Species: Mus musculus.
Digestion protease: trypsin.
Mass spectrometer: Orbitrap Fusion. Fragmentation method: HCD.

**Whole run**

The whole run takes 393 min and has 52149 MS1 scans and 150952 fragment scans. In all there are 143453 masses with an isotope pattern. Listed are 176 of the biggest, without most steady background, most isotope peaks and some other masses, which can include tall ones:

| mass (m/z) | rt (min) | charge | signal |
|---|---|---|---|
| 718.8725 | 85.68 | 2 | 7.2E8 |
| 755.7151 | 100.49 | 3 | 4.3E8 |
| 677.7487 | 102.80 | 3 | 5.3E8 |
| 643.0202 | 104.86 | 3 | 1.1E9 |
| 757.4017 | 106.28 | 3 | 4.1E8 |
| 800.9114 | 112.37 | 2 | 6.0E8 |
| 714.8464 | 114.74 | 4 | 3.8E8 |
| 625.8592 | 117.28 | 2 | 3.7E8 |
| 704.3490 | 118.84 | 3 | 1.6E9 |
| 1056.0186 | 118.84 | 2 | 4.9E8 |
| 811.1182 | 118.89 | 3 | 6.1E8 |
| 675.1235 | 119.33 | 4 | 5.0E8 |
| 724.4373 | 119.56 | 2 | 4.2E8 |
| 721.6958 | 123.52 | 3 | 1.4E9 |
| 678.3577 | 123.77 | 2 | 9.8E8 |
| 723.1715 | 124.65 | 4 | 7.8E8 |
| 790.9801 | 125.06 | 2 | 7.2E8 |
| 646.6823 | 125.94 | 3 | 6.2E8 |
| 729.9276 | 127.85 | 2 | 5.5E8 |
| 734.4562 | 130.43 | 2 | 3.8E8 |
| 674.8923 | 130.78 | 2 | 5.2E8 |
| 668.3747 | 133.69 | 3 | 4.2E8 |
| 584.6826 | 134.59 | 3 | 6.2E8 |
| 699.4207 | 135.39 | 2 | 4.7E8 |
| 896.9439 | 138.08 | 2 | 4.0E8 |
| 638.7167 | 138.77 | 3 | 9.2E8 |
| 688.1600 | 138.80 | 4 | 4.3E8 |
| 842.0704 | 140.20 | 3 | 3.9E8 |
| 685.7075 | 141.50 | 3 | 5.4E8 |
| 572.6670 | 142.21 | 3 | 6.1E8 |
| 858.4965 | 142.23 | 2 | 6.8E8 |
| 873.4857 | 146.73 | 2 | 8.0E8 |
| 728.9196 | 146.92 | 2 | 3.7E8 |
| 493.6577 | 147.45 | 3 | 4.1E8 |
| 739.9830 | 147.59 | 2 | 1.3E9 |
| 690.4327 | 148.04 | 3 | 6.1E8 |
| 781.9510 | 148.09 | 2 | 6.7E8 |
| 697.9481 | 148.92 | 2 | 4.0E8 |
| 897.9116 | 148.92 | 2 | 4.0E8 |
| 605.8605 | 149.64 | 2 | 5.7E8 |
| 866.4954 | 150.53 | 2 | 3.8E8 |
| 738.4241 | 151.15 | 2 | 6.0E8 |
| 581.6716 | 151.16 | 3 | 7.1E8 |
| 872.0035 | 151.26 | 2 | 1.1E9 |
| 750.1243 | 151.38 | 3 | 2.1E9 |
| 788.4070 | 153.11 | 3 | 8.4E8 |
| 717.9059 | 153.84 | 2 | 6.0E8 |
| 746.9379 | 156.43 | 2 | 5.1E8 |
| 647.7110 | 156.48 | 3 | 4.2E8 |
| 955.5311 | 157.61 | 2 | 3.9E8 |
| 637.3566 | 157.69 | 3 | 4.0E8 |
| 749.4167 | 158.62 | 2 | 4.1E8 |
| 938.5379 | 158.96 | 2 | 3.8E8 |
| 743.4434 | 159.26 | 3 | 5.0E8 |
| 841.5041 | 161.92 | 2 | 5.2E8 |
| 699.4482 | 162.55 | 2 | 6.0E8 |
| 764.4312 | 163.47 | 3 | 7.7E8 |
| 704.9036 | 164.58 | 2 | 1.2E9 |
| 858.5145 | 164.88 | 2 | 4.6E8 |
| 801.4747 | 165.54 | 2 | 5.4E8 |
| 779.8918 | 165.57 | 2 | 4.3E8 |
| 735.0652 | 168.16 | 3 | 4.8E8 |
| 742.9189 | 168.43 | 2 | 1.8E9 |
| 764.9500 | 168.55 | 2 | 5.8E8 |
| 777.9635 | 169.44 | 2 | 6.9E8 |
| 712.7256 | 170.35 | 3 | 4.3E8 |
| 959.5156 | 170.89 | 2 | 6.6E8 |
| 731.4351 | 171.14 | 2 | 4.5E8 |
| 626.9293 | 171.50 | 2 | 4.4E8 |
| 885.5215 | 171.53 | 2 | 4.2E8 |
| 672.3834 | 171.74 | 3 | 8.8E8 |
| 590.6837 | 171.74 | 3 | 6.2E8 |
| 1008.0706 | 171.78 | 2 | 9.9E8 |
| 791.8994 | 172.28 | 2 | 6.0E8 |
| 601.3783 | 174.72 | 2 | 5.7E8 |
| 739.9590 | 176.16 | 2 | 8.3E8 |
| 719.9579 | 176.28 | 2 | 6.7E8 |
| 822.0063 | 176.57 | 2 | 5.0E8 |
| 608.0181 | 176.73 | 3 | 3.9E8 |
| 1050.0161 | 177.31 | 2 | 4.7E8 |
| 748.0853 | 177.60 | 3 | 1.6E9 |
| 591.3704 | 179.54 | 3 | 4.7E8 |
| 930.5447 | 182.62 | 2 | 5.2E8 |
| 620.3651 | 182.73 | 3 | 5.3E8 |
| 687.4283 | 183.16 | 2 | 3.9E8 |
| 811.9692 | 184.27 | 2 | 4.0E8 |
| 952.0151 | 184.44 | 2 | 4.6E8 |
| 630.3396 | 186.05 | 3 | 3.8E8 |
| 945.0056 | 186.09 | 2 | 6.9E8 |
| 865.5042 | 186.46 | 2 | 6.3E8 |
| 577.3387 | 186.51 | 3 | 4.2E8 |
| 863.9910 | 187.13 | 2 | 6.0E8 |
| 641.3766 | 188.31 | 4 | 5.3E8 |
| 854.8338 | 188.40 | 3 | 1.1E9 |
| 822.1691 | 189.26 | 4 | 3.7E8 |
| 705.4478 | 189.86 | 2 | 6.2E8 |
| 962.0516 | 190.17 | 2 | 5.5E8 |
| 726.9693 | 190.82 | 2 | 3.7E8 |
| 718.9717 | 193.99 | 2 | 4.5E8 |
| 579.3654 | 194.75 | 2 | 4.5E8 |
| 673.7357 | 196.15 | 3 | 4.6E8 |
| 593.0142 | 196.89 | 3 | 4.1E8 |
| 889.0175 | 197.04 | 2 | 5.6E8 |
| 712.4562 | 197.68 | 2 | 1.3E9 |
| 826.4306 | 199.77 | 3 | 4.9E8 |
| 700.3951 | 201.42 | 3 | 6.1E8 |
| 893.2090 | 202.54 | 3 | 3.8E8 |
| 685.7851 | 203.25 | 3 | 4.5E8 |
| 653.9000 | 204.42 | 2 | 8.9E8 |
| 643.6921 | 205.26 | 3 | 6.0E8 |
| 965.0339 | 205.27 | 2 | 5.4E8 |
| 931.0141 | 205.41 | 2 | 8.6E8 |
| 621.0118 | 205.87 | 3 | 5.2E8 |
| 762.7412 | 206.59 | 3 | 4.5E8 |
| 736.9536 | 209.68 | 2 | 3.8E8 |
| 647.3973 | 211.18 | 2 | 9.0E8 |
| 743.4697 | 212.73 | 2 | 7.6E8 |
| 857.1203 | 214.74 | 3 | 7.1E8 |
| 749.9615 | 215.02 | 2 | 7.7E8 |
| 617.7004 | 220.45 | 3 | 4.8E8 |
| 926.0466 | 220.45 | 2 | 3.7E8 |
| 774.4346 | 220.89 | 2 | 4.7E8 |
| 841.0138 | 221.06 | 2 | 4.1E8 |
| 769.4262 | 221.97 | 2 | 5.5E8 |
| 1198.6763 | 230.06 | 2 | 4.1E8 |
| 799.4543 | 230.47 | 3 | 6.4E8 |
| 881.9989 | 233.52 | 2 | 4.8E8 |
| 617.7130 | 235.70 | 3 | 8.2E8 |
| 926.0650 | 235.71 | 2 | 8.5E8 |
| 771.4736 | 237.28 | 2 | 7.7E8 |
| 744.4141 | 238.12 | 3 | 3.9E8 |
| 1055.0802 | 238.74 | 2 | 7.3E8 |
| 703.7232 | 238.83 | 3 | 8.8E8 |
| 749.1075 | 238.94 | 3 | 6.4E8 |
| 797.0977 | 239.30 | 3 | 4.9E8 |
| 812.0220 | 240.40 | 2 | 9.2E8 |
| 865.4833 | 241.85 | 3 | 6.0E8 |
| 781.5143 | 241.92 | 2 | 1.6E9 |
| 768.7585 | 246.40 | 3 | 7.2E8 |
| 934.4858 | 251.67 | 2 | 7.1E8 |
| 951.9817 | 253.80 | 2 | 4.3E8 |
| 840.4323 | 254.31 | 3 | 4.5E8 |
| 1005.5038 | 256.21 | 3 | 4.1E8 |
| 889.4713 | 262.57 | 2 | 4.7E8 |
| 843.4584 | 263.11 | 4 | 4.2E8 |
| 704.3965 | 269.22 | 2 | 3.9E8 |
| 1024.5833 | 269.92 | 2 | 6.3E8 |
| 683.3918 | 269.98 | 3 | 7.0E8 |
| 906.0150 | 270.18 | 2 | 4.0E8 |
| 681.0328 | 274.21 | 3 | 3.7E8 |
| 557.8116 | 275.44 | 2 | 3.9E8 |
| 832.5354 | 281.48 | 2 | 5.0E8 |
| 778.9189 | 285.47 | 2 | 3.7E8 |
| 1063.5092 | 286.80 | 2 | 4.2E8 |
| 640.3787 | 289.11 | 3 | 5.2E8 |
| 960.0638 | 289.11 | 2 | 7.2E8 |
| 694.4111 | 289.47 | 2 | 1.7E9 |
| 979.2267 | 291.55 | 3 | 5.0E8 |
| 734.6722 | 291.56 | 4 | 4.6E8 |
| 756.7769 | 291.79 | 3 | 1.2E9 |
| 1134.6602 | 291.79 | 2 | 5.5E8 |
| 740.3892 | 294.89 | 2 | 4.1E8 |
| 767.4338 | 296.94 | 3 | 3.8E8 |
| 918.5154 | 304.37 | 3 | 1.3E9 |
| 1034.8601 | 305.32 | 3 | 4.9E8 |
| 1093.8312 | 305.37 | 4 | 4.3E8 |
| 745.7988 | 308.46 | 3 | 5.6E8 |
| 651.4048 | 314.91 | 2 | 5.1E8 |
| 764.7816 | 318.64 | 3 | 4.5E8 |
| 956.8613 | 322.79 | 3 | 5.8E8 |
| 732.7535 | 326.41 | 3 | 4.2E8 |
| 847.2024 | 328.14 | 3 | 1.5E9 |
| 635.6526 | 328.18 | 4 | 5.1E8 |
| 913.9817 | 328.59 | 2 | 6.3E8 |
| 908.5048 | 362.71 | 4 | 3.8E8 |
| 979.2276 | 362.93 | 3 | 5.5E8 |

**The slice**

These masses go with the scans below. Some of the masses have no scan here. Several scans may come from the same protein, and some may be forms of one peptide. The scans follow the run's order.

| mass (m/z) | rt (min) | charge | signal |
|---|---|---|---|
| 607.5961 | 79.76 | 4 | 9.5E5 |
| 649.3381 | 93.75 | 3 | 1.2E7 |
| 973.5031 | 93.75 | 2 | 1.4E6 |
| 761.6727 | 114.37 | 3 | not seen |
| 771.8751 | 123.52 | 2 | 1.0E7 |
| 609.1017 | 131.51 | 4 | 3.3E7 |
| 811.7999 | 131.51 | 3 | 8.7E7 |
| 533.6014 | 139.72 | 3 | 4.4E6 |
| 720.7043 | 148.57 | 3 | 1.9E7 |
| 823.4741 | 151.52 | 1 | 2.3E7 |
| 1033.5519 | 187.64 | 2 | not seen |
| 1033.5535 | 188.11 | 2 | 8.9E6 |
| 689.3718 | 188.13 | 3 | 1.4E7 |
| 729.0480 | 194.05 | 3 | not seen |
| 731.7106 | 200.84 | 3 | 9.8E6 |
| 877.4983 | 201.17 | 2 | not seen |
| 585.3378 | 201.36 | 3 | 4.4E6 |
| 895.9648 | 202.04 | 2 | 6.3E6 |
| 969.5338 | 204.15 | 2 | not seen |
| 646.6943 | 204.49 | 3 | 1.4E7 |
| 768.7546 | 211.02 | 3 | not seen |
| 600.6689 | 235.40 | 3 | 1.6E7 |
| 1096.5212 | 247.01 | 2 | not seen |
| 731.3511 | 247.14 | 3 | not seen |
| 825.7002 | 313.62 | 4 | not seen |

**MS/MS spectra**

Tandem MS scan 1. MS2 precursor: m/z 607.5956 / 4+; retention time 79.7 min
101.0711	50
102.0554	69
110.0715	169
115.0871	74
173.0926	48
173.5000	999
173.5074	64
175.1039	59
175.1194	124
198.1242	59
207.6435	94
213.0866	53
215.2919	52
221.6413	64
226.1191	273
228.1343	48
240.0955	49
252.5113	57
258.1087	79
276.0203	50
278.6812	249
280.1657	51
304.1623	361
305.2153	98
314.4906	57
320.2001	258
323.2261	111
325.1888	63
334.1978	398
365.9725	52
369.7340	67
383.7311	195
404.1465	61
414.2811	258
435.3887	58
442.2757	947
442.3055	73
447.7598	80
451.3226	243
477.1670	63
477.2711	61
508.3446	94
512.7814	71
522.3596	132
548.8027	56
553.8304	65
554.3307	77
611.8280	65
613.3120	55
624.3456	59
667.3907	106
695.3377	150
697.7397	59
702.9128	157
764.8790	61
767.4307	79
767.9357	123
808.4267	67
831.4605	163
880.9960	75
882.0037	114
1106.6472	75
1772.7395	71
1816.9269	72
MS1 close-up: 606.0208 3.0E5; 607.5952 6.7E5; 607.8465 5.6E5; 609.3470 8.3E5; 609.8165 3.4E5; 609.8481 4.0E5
Proposed peptides:
#1 (+304.21)-HPQVQEAQVVGVK(+304.21)DER, near certain, 99%
Protein: Medium-chain acyl-CoA ligase ACSF2, mitochondrial (Acsf2, Q8VCW8)
Peak annotations: 442.28 b1, 334.20 b3++, 304.16 y2, 226.12 int. PQ, 414.28 a1, 383.73 b4++, 110.07 Imm-H, 831.46 y12++, 702.91 y10++, 175.12 y1, 767.94 y11++ M+1, 667.39 b3, 305.22 tag ion, 447.76 b5++, 258.11 int. QE, 767.43 y11++, 554.33 y7++ M+1, 881.00 y13++, 1106.65 y7, 102.06 Imm-E, 611.83 b8++, 553.83 y7++, 221.64 b1++, 325.19 b3-H2O++, 198.12 int. PQ-CO, 101.07 Imm-Q, 228.13 int. QV

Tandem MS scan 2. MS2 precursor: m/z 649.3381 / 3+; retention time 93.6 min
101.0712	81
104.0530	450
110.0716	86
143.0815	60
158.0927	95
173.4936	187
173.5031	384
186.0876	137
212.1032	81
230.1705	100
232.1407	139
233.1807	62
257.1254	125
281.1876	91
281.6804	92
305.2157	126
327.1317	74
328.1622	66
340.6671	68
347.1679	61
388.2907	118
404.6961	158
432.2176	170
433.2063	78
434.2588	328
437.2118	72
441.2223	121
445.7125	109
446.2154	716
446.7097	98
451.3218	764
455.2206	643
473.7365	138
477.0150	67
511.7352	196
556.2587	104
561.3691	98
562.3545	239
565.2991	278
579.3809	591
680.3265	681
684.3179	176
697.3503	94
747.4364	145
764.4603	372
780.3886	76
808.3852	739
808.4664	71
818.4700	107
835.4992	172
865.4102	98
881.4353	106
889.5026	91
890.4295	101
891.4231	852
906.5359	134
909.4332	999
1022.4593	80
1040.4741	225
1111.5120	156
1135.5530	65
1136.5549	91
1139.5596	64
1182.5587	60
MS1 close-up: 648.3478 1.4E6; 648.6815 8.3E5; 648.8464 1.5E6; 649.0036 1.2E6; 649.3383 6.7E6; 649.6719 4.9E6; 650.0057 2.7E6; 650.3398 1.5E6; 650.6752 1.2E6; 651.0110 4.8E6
Proposed peptides:
#1 (+304.21)-EMDQTMAANAQK(+304.21), near certain, 99%
Protein: UMP-CMP kinase (Cmpk1, Q9DBP5)
Peak annotations: 909.43 b5, 891.42 b5-H2O, 451.32 y1, 808.39 b4, 680.33 b3, 579.38 y2, 104.05 Imm-M, 764.46 y4, 434.26 b1, 565.30 b2, 562.35 y2-NH3, 1040.47 b6, 835.50 y5, 1111.51 b7, 747.44 y4-NH3, 186.09 int. AN, 906.54 y6, 305.22 tag ion, 257.13 int. AAN, 818.47 y5-NH3, 881.44 a5, 561.37 y2-H2O, 158.09 int. AN-CO, 281.68 y2-NH3++, 889.50 y6-NH3, 101.07 Imm-Q, 1022.46 b6-H2O, 780.39 a4, 328.16 int. AANA, 1182.56 b8, 143.08 int. AA

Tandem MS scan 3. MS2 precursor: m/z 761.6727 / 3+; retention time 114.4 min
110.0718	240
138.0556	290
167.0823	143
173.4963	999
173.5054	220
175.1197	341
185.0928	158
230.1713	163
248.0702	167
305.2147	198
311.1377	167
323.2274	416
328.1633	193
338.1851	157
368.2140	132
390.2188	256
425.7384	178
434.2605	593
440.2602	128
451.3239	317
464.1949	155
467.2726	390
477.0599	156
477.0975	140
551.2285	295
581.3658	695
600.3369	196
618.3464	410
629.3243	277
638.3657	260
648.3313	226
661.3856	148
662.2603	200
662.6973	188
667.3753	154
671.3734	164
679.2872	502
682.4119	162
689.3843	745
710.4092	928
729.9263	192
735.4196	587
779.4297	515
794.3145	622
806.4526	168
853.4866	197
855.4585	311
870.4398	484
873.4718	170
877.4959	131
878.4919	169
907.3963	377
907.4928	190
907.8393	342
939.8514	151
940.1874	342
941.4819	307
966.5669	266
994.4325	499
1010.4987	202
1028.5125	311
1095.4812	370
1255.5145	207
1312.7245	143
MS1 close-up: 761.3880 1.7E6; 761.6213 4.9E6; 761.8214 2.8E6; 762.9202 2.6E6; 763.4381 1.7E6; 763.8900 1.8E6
Proposed peptides:
#1 (+304.21)-YLEC(+57.02)ASC(+57.02)TSLDQSC(+57.02)ER, near certain, 99%
Protein: Urokinase plasminogen activator surface receptor (Plaur, P35456)
Peak annotations: 710.41 b3, 581.37 b2, 794.31 y6, 679.29 y5, 994.43 y8, 870.44 b4, 907.40 y7, 1095.48 y9, 175.12 y1, 1028.51 b6, 941.48 b5, 551.23 y4, 1255.51 y10, 1010.50 b6-H2O, 662.26 y5-NH3, 305.21 tag ion, 682.41 a3, 464.19 y3

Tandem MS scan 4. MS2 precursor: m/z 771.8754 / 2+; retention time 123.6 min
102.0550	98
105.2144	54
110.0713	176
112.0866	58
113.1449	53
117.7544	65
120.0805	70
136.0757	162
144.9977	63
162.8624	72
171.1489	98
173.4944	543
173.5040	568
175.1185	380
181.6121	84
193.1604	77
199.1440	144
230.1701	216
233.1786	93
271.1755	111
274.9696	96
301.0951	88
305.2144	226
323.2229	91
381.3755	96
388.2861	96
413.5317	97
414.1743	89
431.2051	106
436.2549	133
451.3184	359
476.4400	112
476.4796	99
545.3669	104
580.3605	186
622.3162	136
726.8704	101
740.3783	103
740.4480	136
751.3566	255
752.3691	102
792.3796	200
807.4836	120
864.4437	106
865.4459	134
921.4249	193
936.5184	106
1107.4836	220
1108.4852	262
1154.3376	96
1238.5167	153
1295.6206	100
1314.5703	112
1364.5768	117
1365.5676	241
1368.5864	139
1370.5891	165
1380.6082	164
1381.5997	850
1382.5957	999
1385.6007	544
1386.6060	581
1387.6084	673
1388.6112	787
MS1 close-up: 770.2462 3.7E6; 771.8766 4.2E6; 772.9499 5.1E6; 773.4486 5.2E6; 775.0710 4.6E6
Proposed peptides:
#1 (+304.21)-MGEEIC(+57.02)AC(+57.02)IR, very likely, 90%
Protein: Medium-chain acyl-CoA ligase ACSF2, mitochondrial (Acsf2, Q8VCW8)
Peak annotations: 175.12 y1, 1108.49 y9 M+1, 751.36 b4, 305.21 tag ion, 1107.48 y9, 792.38 y6, 921.42 y7, 622.32 b3, 436.25 b1, 271.18 y2-NH3, 864.44 b5, 431.21 y3-NH3, 102.06 Imm-E, 112.09 Imm-R-NH3

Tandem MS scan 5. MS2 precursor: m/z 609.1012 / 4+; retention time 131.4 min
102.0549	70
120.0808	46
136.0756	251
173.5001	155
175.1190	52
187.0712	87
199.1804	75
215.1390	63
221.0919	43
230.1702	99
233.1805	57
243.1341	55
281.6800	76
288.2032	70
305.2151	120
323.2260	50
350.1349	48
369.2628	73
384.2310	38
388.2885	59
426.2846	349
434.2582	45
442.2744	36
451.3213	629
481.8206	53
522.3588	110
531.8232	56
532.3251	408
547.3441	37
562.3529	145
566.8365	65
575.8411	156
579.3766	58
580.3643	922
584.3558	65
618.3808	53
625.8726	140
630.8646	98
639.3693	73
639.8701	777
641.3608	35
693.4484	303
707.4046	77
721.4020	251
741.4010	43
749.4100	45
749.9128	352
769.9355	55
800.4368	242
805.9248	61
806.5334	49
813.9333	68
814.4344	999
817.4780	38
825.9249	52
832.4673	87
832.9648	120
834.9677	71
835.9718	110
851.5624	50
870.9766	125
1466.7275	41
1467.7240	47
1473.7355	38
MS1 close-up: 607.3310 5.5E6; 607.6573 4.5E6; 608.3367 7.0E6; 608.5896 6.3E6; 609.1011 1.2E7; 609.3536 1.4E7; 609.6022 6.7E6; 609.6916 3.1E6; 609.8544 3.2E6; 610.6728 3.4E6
Proposed peptides:
#1 (+304.21)-K(+304.21)NPDSQYGELIEK(+304.21), near certain, 99%
Protein: UMP-CMP kinase (Cmpk1, Q9DBP5)
Peak annotations: 814.43 b9++, 580.36 y2, 639.87 b6++, 451.32 y1, 532.33 b4++, 749.91 b8++, 426.28 b2++, 693.45 y3, 136.08 Imm-Y, 721.40 b7++, 575.84 b5++, 562.35 y2-H2O, 870.98 b10++, 305.22 tag ion, 630.86 b6-H2O++, 187.07 int. GE, 281.68 y2-H2O++, 369.26 b1++, 102.05 Imm-E, 566.84 b5-H2O++, 215.14 int. EL-CO, 805.92 b9-NH3++, 243.13 int. EL, 851.56 b2, 806.53 y4, 350.13 int. YGE, 741.40 b8-NH3++, 221.09 int. YG

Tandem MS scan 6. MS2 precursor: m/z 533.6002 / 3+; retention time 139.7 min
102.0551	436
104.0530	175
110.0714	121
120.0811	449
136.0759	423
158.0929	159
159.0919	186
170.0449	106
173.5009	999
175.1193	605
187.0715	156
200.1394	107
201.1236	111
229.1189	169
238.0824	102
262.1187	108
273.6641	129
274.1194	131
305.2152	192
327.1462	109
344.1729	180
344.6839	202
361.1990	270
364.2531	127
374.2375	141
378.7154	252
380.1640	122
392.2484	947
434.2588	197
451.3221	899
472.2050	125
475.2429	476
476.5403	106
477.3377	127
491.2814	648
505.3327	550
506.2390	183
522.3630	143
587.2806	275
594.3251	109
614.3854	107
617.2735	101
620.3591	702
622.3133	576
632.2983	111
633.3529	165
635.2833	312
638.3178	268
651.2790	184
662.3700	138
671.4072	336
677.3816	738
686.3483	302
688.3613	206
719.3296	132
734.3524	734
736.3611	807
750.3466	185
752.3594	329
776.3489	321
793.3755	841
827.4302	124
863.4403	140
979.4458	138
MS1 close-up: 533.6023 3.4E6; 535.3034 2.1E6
Proposed peptides:
#1 (+304.21)-SLDGEGNFNWR, near certain, 99%
Protein: Myoferlin (Myof, Q69ZN7)
Peak annotations: 392.25 b1, 793.38 y6, 736.36 y5, 677.38 b4, 620.36 b3, 175.12 y1, 622.31 y4, 505.33 b2, 475.24 y3, 120.08 Imm-F, 102.06 Imm-E, 776.35 y6-NH3, 361.20 y2, 305.22 tag ion, 159.09 Imm-W, 344.17 y2-NH3, 229.12 int. LD, 158.09 y1-NH3, 187.07 int. GE, 863.44 b6, 979.45 y8, 719.33 y5-NH3, 477.34 a2, 364.25 a1, 201.12 int. LD-CO, 262.12 int. NF

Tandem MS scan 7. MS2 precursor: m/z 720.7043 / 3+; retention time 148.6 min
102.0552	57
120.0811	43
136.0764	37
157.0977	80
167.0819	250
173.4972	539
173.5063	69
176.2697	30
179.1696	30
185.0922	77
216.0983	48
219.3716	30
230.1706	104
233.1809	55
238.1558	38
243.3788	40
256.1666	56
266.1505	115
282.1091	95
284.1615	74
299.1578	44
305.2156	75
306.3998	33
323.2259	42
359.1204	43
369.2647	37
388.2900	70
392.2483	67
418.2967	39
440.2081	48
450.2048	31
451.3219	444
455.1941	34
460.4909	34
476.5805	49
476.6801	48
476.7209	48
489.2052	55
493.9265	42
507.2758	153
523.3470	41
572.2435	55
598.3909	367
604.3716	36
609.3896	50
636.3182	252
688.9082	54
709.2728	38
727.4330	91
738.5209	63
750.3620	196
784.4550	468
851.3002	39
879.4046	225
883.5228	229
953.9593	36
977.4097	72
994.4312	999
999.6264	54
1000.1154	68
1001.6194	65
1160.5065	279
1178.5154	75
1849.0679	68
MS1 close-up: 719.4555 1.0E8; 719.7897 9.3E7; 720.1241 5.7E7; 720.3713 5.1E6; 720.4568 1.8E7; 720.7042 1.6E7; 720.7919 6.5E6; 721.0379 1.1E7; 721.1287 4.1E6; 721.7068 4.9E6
Proposed peptides:
#1 (+304.21)-SDENEDPSVVGEFK(+304.21), near certain, 99%
Protein: Myoferlin (Myof, Q69ZN7)
Peak annotations: 994.43 b6, 784.46 y4, 451.32 y1, 598.39 y2, 1160.51 b8-H2O, 636.32 b3, 167.08 int. PS-H2O, 883.52 y5, 879.40 b5, 750.36 b4, 507.28 b2, 266.15 int. PSV-H2O, 727.43 y3, 157.10 int. VG, 185.09 int. PS, 1178.52 b8, 305.22 tag ion, 284.16 int. PSV, 977.41 b6-NH3, 392.25 b1, 102.06 Imm-E, 256.17 int. VVG, 120.08 Imm-F, 359.12 int. DEN

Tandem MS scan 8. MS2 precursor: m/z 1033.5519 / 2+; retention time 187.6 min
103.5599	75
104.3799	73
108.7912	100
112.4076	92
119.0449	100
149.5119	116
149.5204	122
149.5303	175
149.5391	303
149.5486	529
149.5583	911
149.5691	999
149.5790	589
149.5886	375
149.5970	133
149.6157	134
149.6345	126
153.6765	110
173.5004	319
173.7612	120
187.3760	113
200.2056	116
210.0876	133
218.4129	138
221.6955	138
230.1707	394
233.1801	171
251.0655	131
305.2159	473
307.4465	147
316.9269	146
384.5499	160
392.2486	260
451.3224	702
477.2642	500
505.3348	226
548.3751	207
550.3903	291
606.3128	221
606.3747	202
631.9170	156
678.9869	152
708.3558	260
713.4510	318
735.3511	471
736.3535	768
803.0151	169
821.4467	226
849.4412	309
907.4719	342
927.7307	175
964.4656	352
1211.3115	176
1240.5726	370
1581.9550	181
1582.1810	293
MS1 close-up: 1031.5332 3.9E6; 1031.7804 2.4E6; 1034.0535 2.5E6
Proposed peptides:
#1 (+304.21)-SITGEDMSDIYVK(+304.21), near certain, 99%
Protein: Myoferlin (Myof, Q69ZN7)
Peak annotations: 451.32 y1, 305.22 tag ion, 1240.57 b9, 907.47 b6, 713.45 y3, 550.39 y2, 392.25 b1, 505.33 b2, 606.37 b3

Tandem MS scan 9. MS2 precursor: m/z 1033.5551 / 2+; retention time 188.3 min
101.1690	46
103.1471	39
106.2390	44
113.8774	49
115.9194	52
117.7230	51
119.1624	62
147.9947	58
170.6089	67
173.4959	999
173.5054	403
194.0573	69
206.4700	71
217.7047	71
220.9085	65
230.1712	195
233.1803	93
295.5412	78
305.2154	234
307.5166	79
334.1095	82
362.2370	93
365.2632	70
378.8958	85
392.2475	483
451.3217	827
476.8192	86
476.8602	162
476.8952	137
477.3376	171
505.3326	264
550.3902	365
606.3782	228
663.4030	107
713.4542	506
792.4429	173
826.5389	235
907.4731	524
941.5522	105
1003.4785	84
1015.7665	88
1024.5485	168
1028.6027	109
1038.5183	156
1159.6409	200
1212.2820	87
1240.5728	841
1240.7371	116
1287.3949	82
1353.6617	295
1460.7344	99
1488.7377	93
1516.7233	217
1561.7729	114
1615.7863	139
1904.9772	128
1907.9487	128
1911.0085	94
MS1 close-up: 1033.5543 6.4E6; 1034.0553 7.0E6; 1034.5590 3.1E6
The same precursor as scan 8. Recurring here: scan 8's b1, b2, b3, b6, b9, y1, y2 and y3.
Proposed peptides:
#1 (+304.21)-SITGEDMSDIYVK(+304.21), near certain, 99%
Protein: Myoferlin (Myof, Q69ZN7)
Peak annotations: 1240.57 b9, 451.32 y1, 907.47 b6, 713.45 y3, 392.25 b1, 550.39 y2, 1353.66 b10, 505.33 b2, 826.54 y4, 305.22 tag ion, 606.38 b3, 1516.72 b11, 1159.64 y7, 792.44 b5, 477.34 a2, 1024.55 p-H2O++, 1038.52 b7, 1615.79 b12, 1561.77 y11, 1028.60 y6, 663.40 b4, 1460.73 y10, 334.11 int. DMS

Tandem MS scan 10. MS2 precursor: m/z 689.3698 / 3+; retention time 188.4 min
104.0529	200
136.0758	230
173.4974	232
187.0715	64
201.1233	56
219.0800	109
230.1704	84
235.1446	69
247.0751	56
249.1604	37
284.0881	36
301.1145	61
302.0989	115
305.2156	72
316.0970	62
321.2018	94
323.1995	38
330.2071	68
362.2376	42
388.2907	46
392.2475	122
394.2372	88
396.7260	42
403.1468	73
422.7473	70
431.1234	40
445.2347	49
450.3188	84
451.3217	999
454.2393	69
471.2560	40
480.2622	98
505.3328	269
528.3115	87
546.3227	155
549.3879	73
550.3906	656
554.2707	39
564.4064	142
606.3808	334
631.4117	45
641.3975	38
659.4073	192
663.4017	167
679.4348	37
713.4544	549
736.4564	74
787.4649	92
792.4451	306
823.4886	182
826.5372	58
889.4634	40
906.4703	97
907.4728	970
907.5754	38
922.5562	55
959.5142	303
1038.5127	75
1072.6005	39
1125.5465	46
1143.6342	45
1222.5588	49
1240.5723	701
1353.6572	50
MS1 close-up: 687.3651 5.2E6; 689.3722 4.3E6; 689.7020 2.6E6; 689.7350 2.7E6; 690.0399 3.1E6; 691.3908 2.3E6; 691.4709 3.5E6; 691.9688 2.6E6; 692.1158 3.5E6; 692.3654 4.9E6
Same neutral mass as scan 8, in a different charge state. The peaks in common include that scan's b1, b2, b3, b6, b9, y1, y2 and y3.
Proposed peptides:
#1 (+304.21)-SITGEDMSDIYVK(+304.21), near certain, 99%
Protein: Myoferlin (Myof, Q69ZN7)
Peak annotations: 451.32 y1, 907.47 b6, 1240.57 b9, 550.39 y2, 713.45 y3, 606.38 b3, 792.45 b5, 505.33 b2, 136.08 Imm-Y, 104.05 Imm-M, 663.40 b4, 392.25 b1, 302.10 int. GED, 219.08 int. MS, 1038.51 b7, 403.15 int. TGED, 305.22 tag ion, 187.07 int. GE, 826.54 y4, 247.08 int. DM, 1353.66 b10, 1222.56 b9-H2O, 1125.55 b8, 889.46 b6-H2O, 284.09 int. GED-H2O

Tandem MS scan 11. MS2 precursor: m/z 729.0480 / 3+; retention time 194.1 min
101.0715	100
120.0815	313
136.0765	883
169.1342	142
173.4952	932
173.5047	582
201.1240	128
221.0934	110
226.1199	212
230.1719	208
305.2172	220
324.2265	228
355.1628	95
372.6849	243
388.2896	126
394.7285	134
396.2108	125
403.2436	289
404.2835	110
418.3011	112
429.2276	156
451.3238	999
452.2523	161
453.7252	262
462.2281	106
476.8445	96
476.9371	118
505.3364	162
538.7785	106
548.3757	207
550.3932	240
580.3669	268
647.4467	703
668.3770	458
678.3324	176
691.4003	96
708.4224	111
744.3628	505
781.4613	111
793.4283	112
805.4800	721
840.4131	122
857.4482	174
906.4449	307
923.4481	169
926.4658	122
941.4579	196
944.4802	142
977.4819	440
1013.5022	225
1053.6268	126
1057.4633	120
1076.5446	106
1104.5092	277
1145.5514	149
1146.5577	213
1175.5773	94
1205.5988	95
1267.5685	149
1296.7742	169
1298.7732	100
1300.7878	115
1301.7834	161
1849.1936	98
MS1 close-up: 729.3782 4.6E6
Proposed peptides:
#1 (+304.21)-M(+15.99)YELSC(+57.02)YLPQEK(+304.21), near certain, 99%
Protein: Myoferlin (Myof, Q69ZN7)
Peak annotations: 451.32 y1, 136.08 Imm-Y, 805.48 y4, 744.36 b3, 403.24 y4++, 1104.51 b6, 580.37 y2, 305.22 tag ion, 857.45 b4, 452.25 b1, 1267.57 b7, 944.48 b5, 394.73 y4-NH3++, 926.47 b5-H2O, 708.42 y3, 101.07 Imm-Q, 691.40 y3-NH3, 355.16 int. PQE
Likely also present: (+304.21)-YNEETFGYEVPVK(+304.21)/3 at m/z 728.39, with 550.39 y2, 647.45 y3, 840.41 b4, 941.46 b5, 1145.55 b7

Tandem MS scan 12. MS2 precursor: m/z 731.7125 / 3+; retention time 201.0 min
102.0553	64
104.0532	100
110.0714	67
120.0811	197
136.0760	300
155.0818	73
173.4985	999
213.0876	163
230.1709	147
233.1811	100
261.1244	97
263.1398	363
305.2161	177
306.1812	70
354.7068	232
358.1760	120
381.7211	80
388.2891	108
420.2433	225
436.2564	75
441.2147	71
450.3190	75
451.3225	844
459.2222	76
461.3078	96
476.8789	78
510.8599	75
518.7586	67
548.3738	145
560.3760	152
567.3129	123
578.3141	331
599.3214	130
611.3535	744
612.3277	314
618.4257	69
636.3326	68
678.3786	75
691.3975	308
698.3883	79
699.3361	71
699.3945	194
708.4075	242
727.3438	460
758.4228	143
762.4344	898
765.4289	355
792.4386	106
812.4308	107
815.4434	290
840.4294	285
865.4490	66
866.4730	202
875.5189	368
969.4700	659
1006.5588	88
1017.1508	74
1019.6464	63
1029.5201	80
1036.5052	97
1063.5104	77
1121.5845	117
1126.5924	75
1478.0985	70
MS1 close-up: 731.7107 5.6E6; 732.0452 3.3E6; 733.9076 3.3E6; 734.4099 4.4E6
Proposed peptides:
#1 (+304.21)-TGDIALMDEQGFC(+57.02)K(+304.21), near certain, 99%
Protein: Medium-chain acyl-CoA ligase ACSF2, mitochondrial (Acsf2, Q8VCW8)
Peak annotations: 762.43 b5, 451.32 y1, 611.35 y2, 875.52 b6, 578.31 b3, 691.40 b4, 815.44 y4, 120.08 Imm-F, 305.22 tag ion, 758.42 y3, 1121.58 b8, 104.05 Imm-M, 1006.56 b7, 306.18 y2++, 102.06 Imm-E

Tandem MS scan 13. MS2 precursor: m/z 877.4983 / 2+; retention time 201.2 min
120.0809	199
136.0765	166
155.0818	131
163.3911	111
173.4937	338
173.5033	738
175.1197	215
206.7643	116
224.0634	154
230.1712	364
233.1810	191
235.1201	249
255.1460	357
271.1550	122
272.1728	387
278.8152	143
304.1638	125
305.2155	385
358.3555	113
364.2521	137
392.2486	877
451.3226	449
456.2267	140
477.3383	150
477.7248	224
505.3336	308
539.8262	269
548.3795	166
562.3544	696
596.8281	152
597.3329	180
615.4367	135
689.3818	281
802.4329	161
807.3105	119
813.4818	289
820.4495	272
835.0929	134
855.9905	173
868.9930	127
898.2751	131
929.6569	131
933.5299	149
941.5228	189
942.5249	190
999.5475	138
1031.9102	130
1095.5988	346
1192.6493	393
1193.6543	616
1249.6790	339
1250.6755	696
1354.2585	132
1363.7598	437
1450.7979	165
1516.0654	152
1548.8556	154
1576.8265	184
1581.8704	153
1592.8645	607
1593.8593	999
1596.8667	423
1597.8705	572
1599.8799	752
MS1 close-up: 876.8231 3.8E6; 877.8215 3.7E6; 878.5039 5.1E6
Proposed peptides:
#1 (+304.21)-SLGPPGPPFNITPR, near certain, 99%
Protein: Myoferlin (Myof, Q69ZN7)
Peak annotations: 392.25 b1, 562.35 b3, 1192.65 y11, 272.17 y2, 305.22 tag ion, 255.15 y2-NH3, 1095.60 y10, 1249.68 y12, 505.33 b2, 813.48 b6, 175.12 y1, 120.08 Imm-F, 942.52 y8 M+1, 941.52 y8, 597.33 y11++ M+1, 596.83 y11++, 477.34 a2, 456.23 int. PPFN, 364.25 a1, 868.99 p-NH3++

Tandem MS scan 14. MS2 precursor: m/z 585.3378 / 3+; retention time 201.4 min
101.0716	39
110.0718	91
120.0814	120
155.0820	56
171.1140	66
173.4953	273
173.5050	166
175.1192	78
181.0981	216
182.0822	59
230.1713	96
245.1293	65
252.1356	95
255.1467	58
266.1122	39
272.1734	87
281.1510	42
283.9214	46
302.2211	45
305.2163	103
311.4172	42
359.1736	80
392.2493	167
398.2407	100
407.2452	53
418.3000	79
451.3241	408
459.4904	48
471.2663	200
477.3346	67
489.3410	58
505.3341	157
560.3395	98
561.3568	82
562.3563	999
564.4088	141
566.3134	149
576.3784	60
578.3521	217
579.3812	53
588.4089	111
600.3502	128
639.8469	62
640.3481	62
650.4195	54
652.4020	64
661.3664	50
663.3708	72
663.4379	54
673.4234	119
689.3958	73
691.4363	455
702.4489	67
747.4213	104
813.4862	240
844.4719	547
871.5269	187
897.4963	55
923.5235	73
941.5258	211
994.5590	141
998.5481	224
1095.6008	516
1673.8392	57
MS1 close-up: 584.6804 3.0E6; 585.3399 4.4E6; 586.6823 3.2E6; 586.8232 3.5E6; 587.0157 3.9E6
Same neutral mass as scan 13, in a different charge state and at about the same time. Shared peaks include that scan's b1, b2, b3, b6, y1, y2, y8 and y10.
Proposed peptides:
#1 (+304.21)-SLGPPGPPFNITPR, near certain, 99%
Protein: Myoferlin (Myof, Q69ZN7)
Peak annotations: 562.36 b3, 844.47 y7, 1095.60 y10, 813.49 b6, 998.55 y9, 941.53 y8, 471.27 y8++, 392.25 b1, 505.33 b2, 600.35 y5, 120.08 Imm-F, 747.42 y6, 305.22 tag ion, 252.14 int. GPP, 272.17 y2, 359.17 int. PFN, 175.12 y1, 923.52 y8-H2O, 477.33 a2, 171.11 int. LG, 245.13 int. PF, 255.15 y2-NH3, 155.08 int. GP

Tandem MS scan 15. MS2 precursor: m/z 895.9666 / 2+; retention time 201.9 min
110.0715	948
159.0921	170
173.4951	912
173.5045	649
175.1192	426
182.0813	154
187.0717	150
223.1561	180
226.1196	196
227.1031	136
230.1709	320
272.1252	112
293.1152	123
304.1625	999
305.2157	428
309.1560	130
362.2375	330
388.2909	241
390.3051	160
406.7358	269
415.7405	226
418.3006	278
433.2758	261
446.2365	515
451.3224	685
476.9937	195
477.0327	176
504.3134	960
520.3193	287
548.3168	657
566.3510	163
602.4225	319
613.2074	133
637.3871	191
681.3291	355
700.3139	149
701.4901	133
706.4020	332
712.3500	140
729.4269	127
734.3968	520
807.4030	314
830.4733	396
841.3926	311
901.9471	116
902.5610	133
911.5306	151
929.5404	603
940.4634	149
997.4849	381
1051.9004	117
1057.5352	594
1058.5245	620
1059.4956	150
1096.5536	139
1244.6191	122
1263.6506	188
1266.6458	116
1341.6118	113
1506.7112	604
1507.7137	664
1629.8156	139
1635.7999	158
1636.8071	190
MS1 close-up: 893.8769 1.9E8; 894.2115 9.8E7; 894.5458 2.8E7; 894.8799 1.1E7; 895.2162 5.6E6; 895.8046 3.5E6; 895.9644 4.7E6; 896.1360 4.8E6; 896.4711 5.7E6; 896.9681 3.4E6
Proposed peptides:
#1 (+304.21)-GWWPC(+57.02)YADK(+304.21), near certain, 99%
Protein: Myoferlin (Myof, Q69ZN7)
Peak annotations: 451.32 y1, 548.32 b2, 1057.54 y6, 734.40 b3, 305.22 tag ion, 706.40 a3, 362.24 b1, 520.32 a2, 637.39 y3, 159.09 Imm-W, 566.35 y2
Likely also present: (+304.21)-QAPQTVHLPSGETLDVFDAAER/3 at m/z 895.80, with 175.12 y1, 304.16 y2, 446.24 y4, 504.31 b2, 729.43 b4, 807.40 y7, 830.47 b5, 929.54 b6, 1506.71 y14

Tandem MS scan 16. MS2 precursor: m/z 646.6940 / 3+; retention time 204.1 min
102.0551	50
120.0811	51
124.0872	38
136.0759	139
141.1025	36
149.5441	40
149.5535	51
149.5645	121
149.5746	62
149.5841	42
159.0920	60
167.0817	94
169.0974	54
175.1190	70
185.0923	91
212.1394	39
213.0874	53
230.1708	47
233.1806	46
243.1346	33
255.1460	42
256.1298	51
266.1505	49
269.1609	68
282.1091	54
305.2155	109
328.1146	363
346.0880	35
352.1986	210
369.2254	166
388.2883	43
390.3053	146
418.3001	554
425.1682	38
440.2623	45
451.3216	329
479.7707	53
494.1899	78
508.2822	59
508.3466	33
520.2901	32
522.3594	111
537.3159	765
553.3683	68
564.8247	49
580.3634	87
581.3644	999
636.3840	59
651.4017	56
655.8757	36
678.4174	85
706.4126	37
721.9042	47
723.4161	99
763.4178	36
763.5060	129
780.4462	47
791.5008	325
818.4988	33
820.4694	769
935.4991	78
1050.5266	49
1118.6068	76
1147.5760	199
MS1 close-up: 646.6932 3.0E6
Proposed peptides:
#1 (+304.21)-IYPLPDDPSVPAPPR, near certain, 99%
Protein: Myoferlin (Myof, Q69ZN7)
Peak annotations: 581.36 b2, 820.47 y8, 537.32 y5, 418.30 b1, 328.11 int. PDD, 791.50 b4, 352.20 y3-NH3, 1147.58 y11, 369.23 y3, 390.31 a1, 136.08 Imm-Y, 763.51 a4, 305.22 tag ion, 723.42 y7, 167.08 int. PS-H2O, 185.09 int. PS, 678.42 b3, 935.50 y9, 1118.61 b7, 175.12 y1, 553.37 a2, 269.16 y5++, 636.38 y6, 169.10 int. PA, 213.09 int. PD, 266.15 int. PAP, 1050.53 y10, 440.26 y4, 255.15 y2-NH3, 425.17 int. PDDP, 141.10 int. PA-CO, 520.29 y5-NH3

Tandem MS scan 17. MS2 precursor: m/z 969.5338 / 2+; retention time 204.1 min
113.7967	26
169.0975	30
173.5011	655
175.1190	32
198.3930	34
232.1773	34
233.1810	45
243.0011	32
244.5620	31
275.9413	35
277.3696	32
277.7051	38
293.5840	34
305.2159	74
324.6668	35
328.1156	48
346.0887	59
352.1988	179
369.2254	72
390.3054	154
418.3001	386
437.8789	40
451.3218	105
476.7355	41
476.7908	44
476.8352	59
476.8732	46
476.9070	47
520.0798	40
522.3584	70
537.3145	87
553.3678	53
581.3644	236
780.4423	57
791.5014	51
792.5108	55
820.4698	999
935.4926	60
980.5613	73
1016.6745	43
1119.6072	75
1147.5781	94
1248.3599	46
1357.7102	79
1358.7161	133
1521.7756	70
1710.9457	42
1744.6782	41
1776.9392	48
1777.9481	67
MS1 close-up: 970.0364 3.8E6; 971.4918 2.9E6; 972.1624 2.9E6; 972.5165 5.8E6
The same neutral mass as scan 16, at another charge and at about the same time. Shared peaks include scan 16's b2, b4, y1, y3, y5, y8, y9 and y11.
Proposed peptides:
#1 (+304.21)-IYPLPDDPSVPAPPR, near certain, 99%
Protein: Myoferlin (Myof, Q69ZN7)
Peak annotations: 820.47 y8, 418.30 b1, 581.36 b2, 352.20 y3-NH3, 390.31 a1, 1147.58 y11, 537.31 y5, 1357.71 y13, 305.22 tag ion, 369.23 y3, 935.49 y9, 553.37 a2, 791.50 b4, 328.12 int. PDD, 175.12 y1, 169.10 int. PA

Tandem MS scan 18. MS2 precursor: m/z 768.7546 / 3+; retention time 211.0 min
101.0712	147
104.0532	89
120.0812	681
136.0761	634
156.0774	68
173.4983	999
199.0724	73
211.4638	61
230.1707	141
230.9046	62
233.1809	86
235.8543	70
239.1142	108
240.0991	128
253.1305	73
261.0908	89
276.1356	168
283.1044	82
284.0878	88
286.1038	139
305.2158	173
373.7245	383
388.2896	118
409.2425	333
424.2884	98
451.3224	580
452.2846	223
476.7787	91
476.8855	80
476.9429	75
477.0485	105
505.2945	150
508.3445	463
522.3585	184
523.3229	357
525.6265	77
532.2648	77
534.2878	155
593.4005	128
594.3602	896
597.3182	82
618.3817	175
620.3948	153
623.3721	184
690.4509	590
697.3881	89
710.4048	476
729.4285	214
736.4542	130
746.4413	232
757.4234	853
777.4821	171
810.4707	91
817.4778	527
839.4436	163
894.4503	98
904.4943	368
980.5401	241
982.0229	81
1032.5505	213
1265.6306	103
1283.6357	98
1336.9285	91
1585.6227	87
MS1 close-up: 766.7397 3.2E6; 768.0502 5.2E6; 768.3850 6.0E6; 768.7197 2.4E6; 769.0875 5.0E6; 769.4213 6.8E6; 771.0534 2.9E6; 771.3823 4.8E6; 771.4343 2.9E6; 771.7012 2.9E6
Proposed peptides:
#1 (+304.21)-EAIQAYSESLMSPAAK(+304.21), near certain, 99%
Protein: Scavenger receptor class B member 1 (Scarb1, Q61009)
Peak annotations: 136.08 Imm-Y, 690.45 y4, 451.32 y1, 817.48 b5, 980.54 b6, 746.44 b4, 522.36 y2, 618.38 b3, 305.22 tag ion, 777.48 y5, 505.29 b2, 101.07 Imm-Q, 593.40 y3, 1265.63 b9-H2O, 104.05 Imm-M

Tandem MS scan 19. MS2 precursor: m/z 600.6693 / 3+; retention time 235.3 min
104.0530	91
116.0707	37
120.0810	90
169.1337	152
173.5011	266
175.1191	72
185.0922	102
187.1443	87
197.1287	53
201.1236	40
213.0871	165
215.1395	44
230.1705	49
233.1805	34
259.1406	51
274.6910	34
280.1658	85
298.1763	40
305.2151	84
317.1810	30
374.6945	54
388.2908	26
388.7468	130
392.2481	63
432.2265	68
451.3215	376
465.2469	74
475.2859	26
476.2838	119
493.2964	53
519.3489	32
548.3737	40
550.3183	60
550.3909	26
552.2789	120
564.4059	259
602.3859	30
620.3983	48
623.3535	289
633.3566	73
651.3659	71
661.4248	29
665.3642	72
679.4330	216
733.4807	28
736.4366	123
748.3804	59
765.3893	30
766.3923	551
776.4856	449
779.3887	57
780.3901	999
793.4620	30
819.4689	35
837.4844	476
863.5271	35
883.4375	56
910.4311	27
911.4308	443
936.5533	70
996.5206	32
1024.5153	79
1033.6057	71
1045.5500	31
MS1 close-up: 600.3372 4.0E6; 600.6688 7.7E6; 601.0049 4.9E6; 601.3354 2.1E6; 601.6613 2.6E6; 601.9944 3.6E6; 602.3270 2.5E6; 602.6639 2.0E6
Proposed peptides:
#1 (+304.21)-C(+57.02)SLDMIPDLK(+304.21), near certain, 99%
Protein: Myoferlin (Myof, Q69ZN7)
Peak annotations: 780.39 b4, 776.49 y4, 911.43 b5, 451.32 y1, 564.41 y2, 679.43 y3, 213.09 int. PD, 388.75 y4++, 552.28 b2, 185.09 int. PD-CO, 104.05 Imm-M, 305.22 tag ion, 1024.52 b6, 465.25 b1, 665.36 b3, 883.44 a5, 201.12 int. SL, 996.52 a6, 661.42 y3-H2O

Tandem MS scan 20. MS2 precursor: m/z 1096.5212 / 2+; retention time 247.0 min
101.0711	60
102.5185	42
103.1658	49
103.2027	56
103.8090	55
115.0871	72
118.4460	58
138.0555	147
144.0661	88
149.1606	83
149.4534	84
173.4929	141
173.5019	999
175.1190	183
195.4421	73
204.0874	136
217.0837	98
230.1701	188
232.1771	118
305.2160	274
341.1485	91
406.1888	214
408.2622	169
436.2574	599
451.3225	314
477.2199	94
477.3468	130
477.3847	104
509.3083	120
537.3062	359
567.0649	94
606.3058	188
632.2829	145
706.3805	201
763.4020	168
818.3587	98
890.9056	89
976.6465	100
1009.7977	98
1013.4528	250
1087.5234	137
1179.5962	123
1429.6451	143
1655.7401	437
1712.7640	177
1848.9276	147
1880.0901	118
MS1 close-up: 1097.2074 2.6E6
Proposed peptides:
#1 (+304.21)-MTPESSLEFFSPEAC(+57.02)R, very likely, 90%
Protein: Scavenger receptor class B member 1 (Scarb1, Q61009)
Peak annotations: 436.26 b1, 1655.74 y14, 537.31 b2, 305.22 tag ion, 1013.45 y8, 406.19 y3, 175.12 y1, 408.26 a1, 763.40 b4, 632.28 y5, 1429.65 y12, 1087.52 p-H2O++, 1179.60 b8, 509.31 a2

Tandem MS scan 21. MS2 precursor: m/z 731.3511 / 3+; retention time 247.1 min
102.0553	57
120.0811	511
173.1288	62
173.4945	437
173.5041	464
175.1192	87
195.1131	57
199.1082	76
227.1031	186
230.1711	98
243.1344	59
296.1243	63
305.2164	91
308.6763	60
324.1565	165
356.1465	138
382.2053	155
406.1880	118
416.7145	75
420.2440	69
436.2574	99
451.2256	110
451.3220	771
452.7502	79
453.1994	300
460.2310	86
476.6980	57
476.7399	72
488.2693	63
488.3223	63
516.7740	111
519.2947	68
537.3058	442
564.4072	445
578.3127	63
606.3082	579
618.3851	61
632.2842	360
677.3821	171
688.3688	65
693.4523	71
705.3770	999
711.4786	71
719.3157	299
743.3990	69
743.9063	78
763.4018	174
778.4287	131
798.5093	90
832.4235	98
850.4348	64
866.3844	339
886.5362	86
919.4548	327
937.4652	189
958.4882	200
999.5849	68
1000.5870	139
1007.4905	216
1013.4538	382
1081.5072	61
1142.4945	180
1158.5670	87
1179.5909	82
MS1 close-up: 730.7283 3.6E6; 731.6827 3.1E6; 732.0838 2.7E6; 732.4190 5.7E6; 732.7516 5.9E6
Same neutral mass as scan 20, in a different charge state and at about the same time. Shared peaks include that scan's b1, b2, b4, b8, y1, y3, y5 and y8.
Proposed peptides:
#1 (+304.21)-MTPESSLEFFSPEAC(+57.02)R, near certain, 99%
Protein: Scavenger receptor class B member 1 (Scarb1, Q61009)
Peak annotations: 120.08 Imm-F, 537.31 b2, 1013.45 y8, 632.28 y5, 866.38 y7, 919.45 b6-H2O, 719.32 y6, 937.47 b6, 1142.49 y9, 763.40 b4, 406.19 y3, 436.26 b1, 832.42 b5-H2O, 305.22 tag ion, 175.12 y1, 1179.59 b8, 519.29 b2-H2O, 850.43 b5, 102.06 Imm-E

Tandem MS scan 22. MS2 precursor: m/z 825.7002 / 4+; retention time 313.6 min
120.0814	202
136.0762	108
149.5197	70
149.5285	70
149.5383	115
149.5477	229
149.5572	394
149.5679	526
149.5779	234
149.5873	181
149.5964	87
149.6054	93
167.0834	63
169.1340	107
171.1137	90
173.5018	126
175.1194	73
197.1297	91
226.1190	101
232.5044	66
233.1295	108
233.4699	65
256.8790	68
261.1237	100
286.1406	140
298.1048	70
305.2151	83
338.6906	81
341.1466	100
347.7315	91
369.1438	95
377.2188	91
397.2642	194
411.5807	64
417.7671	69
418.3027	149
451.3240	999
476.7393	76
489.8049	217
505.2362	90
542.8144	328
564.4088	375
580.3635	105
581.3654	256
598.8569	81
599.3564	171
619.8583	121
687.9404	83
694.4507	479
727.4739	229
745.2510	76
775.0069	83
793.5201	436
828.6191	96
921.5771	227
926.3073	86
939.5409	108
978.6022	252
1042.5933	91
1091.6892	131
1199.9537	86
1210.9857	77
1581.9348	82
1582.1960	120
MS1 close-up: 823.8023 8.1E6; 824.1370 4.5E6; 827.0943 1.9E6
Proposed peptides:
#1 (+304.21)-IYIVQGLQLQPQDNN(+0.98)GLC(+57.02)DPYIK(+304.21) at M+1, toss-up, 55%
#2 (+304.21)-IYIVQGLQLQPQDNNGLC(+57.02)DPYIK(+304.21) at M+2, long shot, 15%
#3 (+304.21)-IYIVQGLQLQPQDN(+0.98)NGLC(+57.02)DPYIK(+304.21) at M+1, long shot, 10%
Protein: Myoferlin (Myof, Q69ZN7), if the peptide is right
Peak annotations for the first candidate: 451.32 y1, 694.45 b3, 793.52 b4, 564.41 y2, 581.37 b2, 978.60 b6, 727.47 y3, 921.58 b5, 418.30 b1, 286.14 int. N(+0.98)GL, 1091.69 b7, 136.08 Imm-Y, 341.15 int. PQD, 305.22 tag ion

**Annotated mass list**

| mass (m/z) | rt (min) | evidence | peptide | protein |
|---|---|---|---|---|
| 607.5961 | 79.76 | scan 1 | (+304.21)-HPQVQEAQVVGVK(+304.21)DER | Acsf2 |
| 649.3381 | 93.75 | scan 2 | (+304.21)-EMDQTMAANAQK(+304.21) | Cmpk1 |
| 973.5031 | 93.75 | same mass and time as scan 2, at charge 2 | (+304.21)-EMDQTMAANAQK(+304.21) | Cmpk1 |
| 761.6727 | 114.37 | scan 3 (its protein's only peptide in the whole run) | (+304.21)-YLEC(+57.02)ASC(+57.02)TSLDQSC(+57.02)ER | Plaur (rests on one peptide) |
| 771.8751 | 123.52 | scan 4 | (+304.21)-MGEEIC(+57.02)AC(+57.02)IR | Acsf2 |
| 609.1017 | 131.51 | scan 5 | (+304.21)-K(+304.21)NPDSQYGELIEK(+304.21) | Cmpk1 |
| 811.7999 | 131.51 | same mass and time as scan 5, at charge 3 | (+304.21)-K(+304.21)NPDSQYGELIEK(+304.21) | Cmpk1 |
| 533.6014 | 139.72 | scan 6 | (+304.21)-SLDGEGNFNWR | Myof |
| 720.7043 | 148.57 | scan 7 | (+304.21)-SDENEDPSVVGEFK(+304.21) | Myof |
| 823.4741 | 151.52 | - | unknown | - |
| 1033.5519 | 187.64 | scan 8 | (+304.21)-SITGEDMSDIYVK(+304.21) | Myof |
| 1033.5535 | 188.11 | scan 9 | (+304.21)-SITGEDMSDIYVK(+304.21) | Myof |
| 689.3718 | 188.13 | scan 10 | (+304.21)-SITGEDMSDIYVK(+304.21) | Myof |
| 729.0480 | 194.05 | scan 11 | (+304.21)-M(+15.99)YELSC(+57.02)YLPQEK(+304.21) | Myof |
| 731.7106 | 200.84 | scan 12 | (+304.21)-TGDIALMDEQGFC(+57.02)K(+304.21) | Acsf2 |
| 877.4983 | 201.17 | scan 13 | (+304.21)-SLGPPGPPFNITPR | Myof |
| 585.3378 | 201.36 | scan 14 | (+304.21)-SLGPPGPPFNITPR | Myof |
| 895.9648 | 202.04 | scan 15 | (+304.21)-GWWPC(+57.02)YADK(+304.21) | Myof |
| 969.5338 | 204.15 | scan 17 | (+304.21)-IYPLPDDPSVPAPPR | Myof |
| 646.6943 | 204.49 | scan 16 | (+304.21)-IYPLPDDPSVPAPPR | Myof |
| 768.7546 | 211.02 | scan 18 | (+304.21)-EAIQAYSESLMSPAAK(+304.21) | Scarb1 |
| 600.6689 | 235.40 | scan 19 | (+304.21)-C(+57.02)SLDMIPDLK(+304.21) | Myof |
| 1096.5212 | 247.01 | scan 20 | (+304.21)-MTPESSLEFFSPEAC(+57.02)R | Scarb1 |
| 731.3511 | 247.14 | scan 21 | (+304.21)-MTPESSLEFFSPEAC(+57.02)R | Scarb1 |
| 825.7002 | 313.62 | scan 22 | (+304.21)-IYIVQGLQLQPQDNN(+0.98)GLC(+57.02)DPYIK(+304.21) at M+1 (uncertain) | Myof, if the peptide is right |

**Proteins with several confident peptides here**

- Scans 1, 4 and 12: 3 peptides of Medium-chain acyl-CoA ligase ACSF2, mitochondrial (Acsf2, Q8VCW8). These scans cover residues 491-504 and 532-557 of its 615 residues.
- Scans 2 and 5: 2 peptides of UMP-CMP kinase (Cmpk1, Q9DBP5). These scans cover residues 43-55 and 75-86 of its 196 residues.
- Scans 6, 7, 8, 9, 10, 11, 13, 14, 15, 16, 17 and 19: 8 peptides of Myoferlin (Myof, Q69ZN7). These scans cover residues 1495-1508, 1513-1527, 1592-1603, 1757-1770, 1793-1805, 1824-1834, 1906-1915 and 1935-1943 of its 2048 residues. Scan 22 may belong here too.
- Scans 18, 20 and 21: 2 peptides of Scavenger receptor class B member 1 (Scarb1, Q61009). These scans cover residues 266-281 and 485-500 of its 509 residues.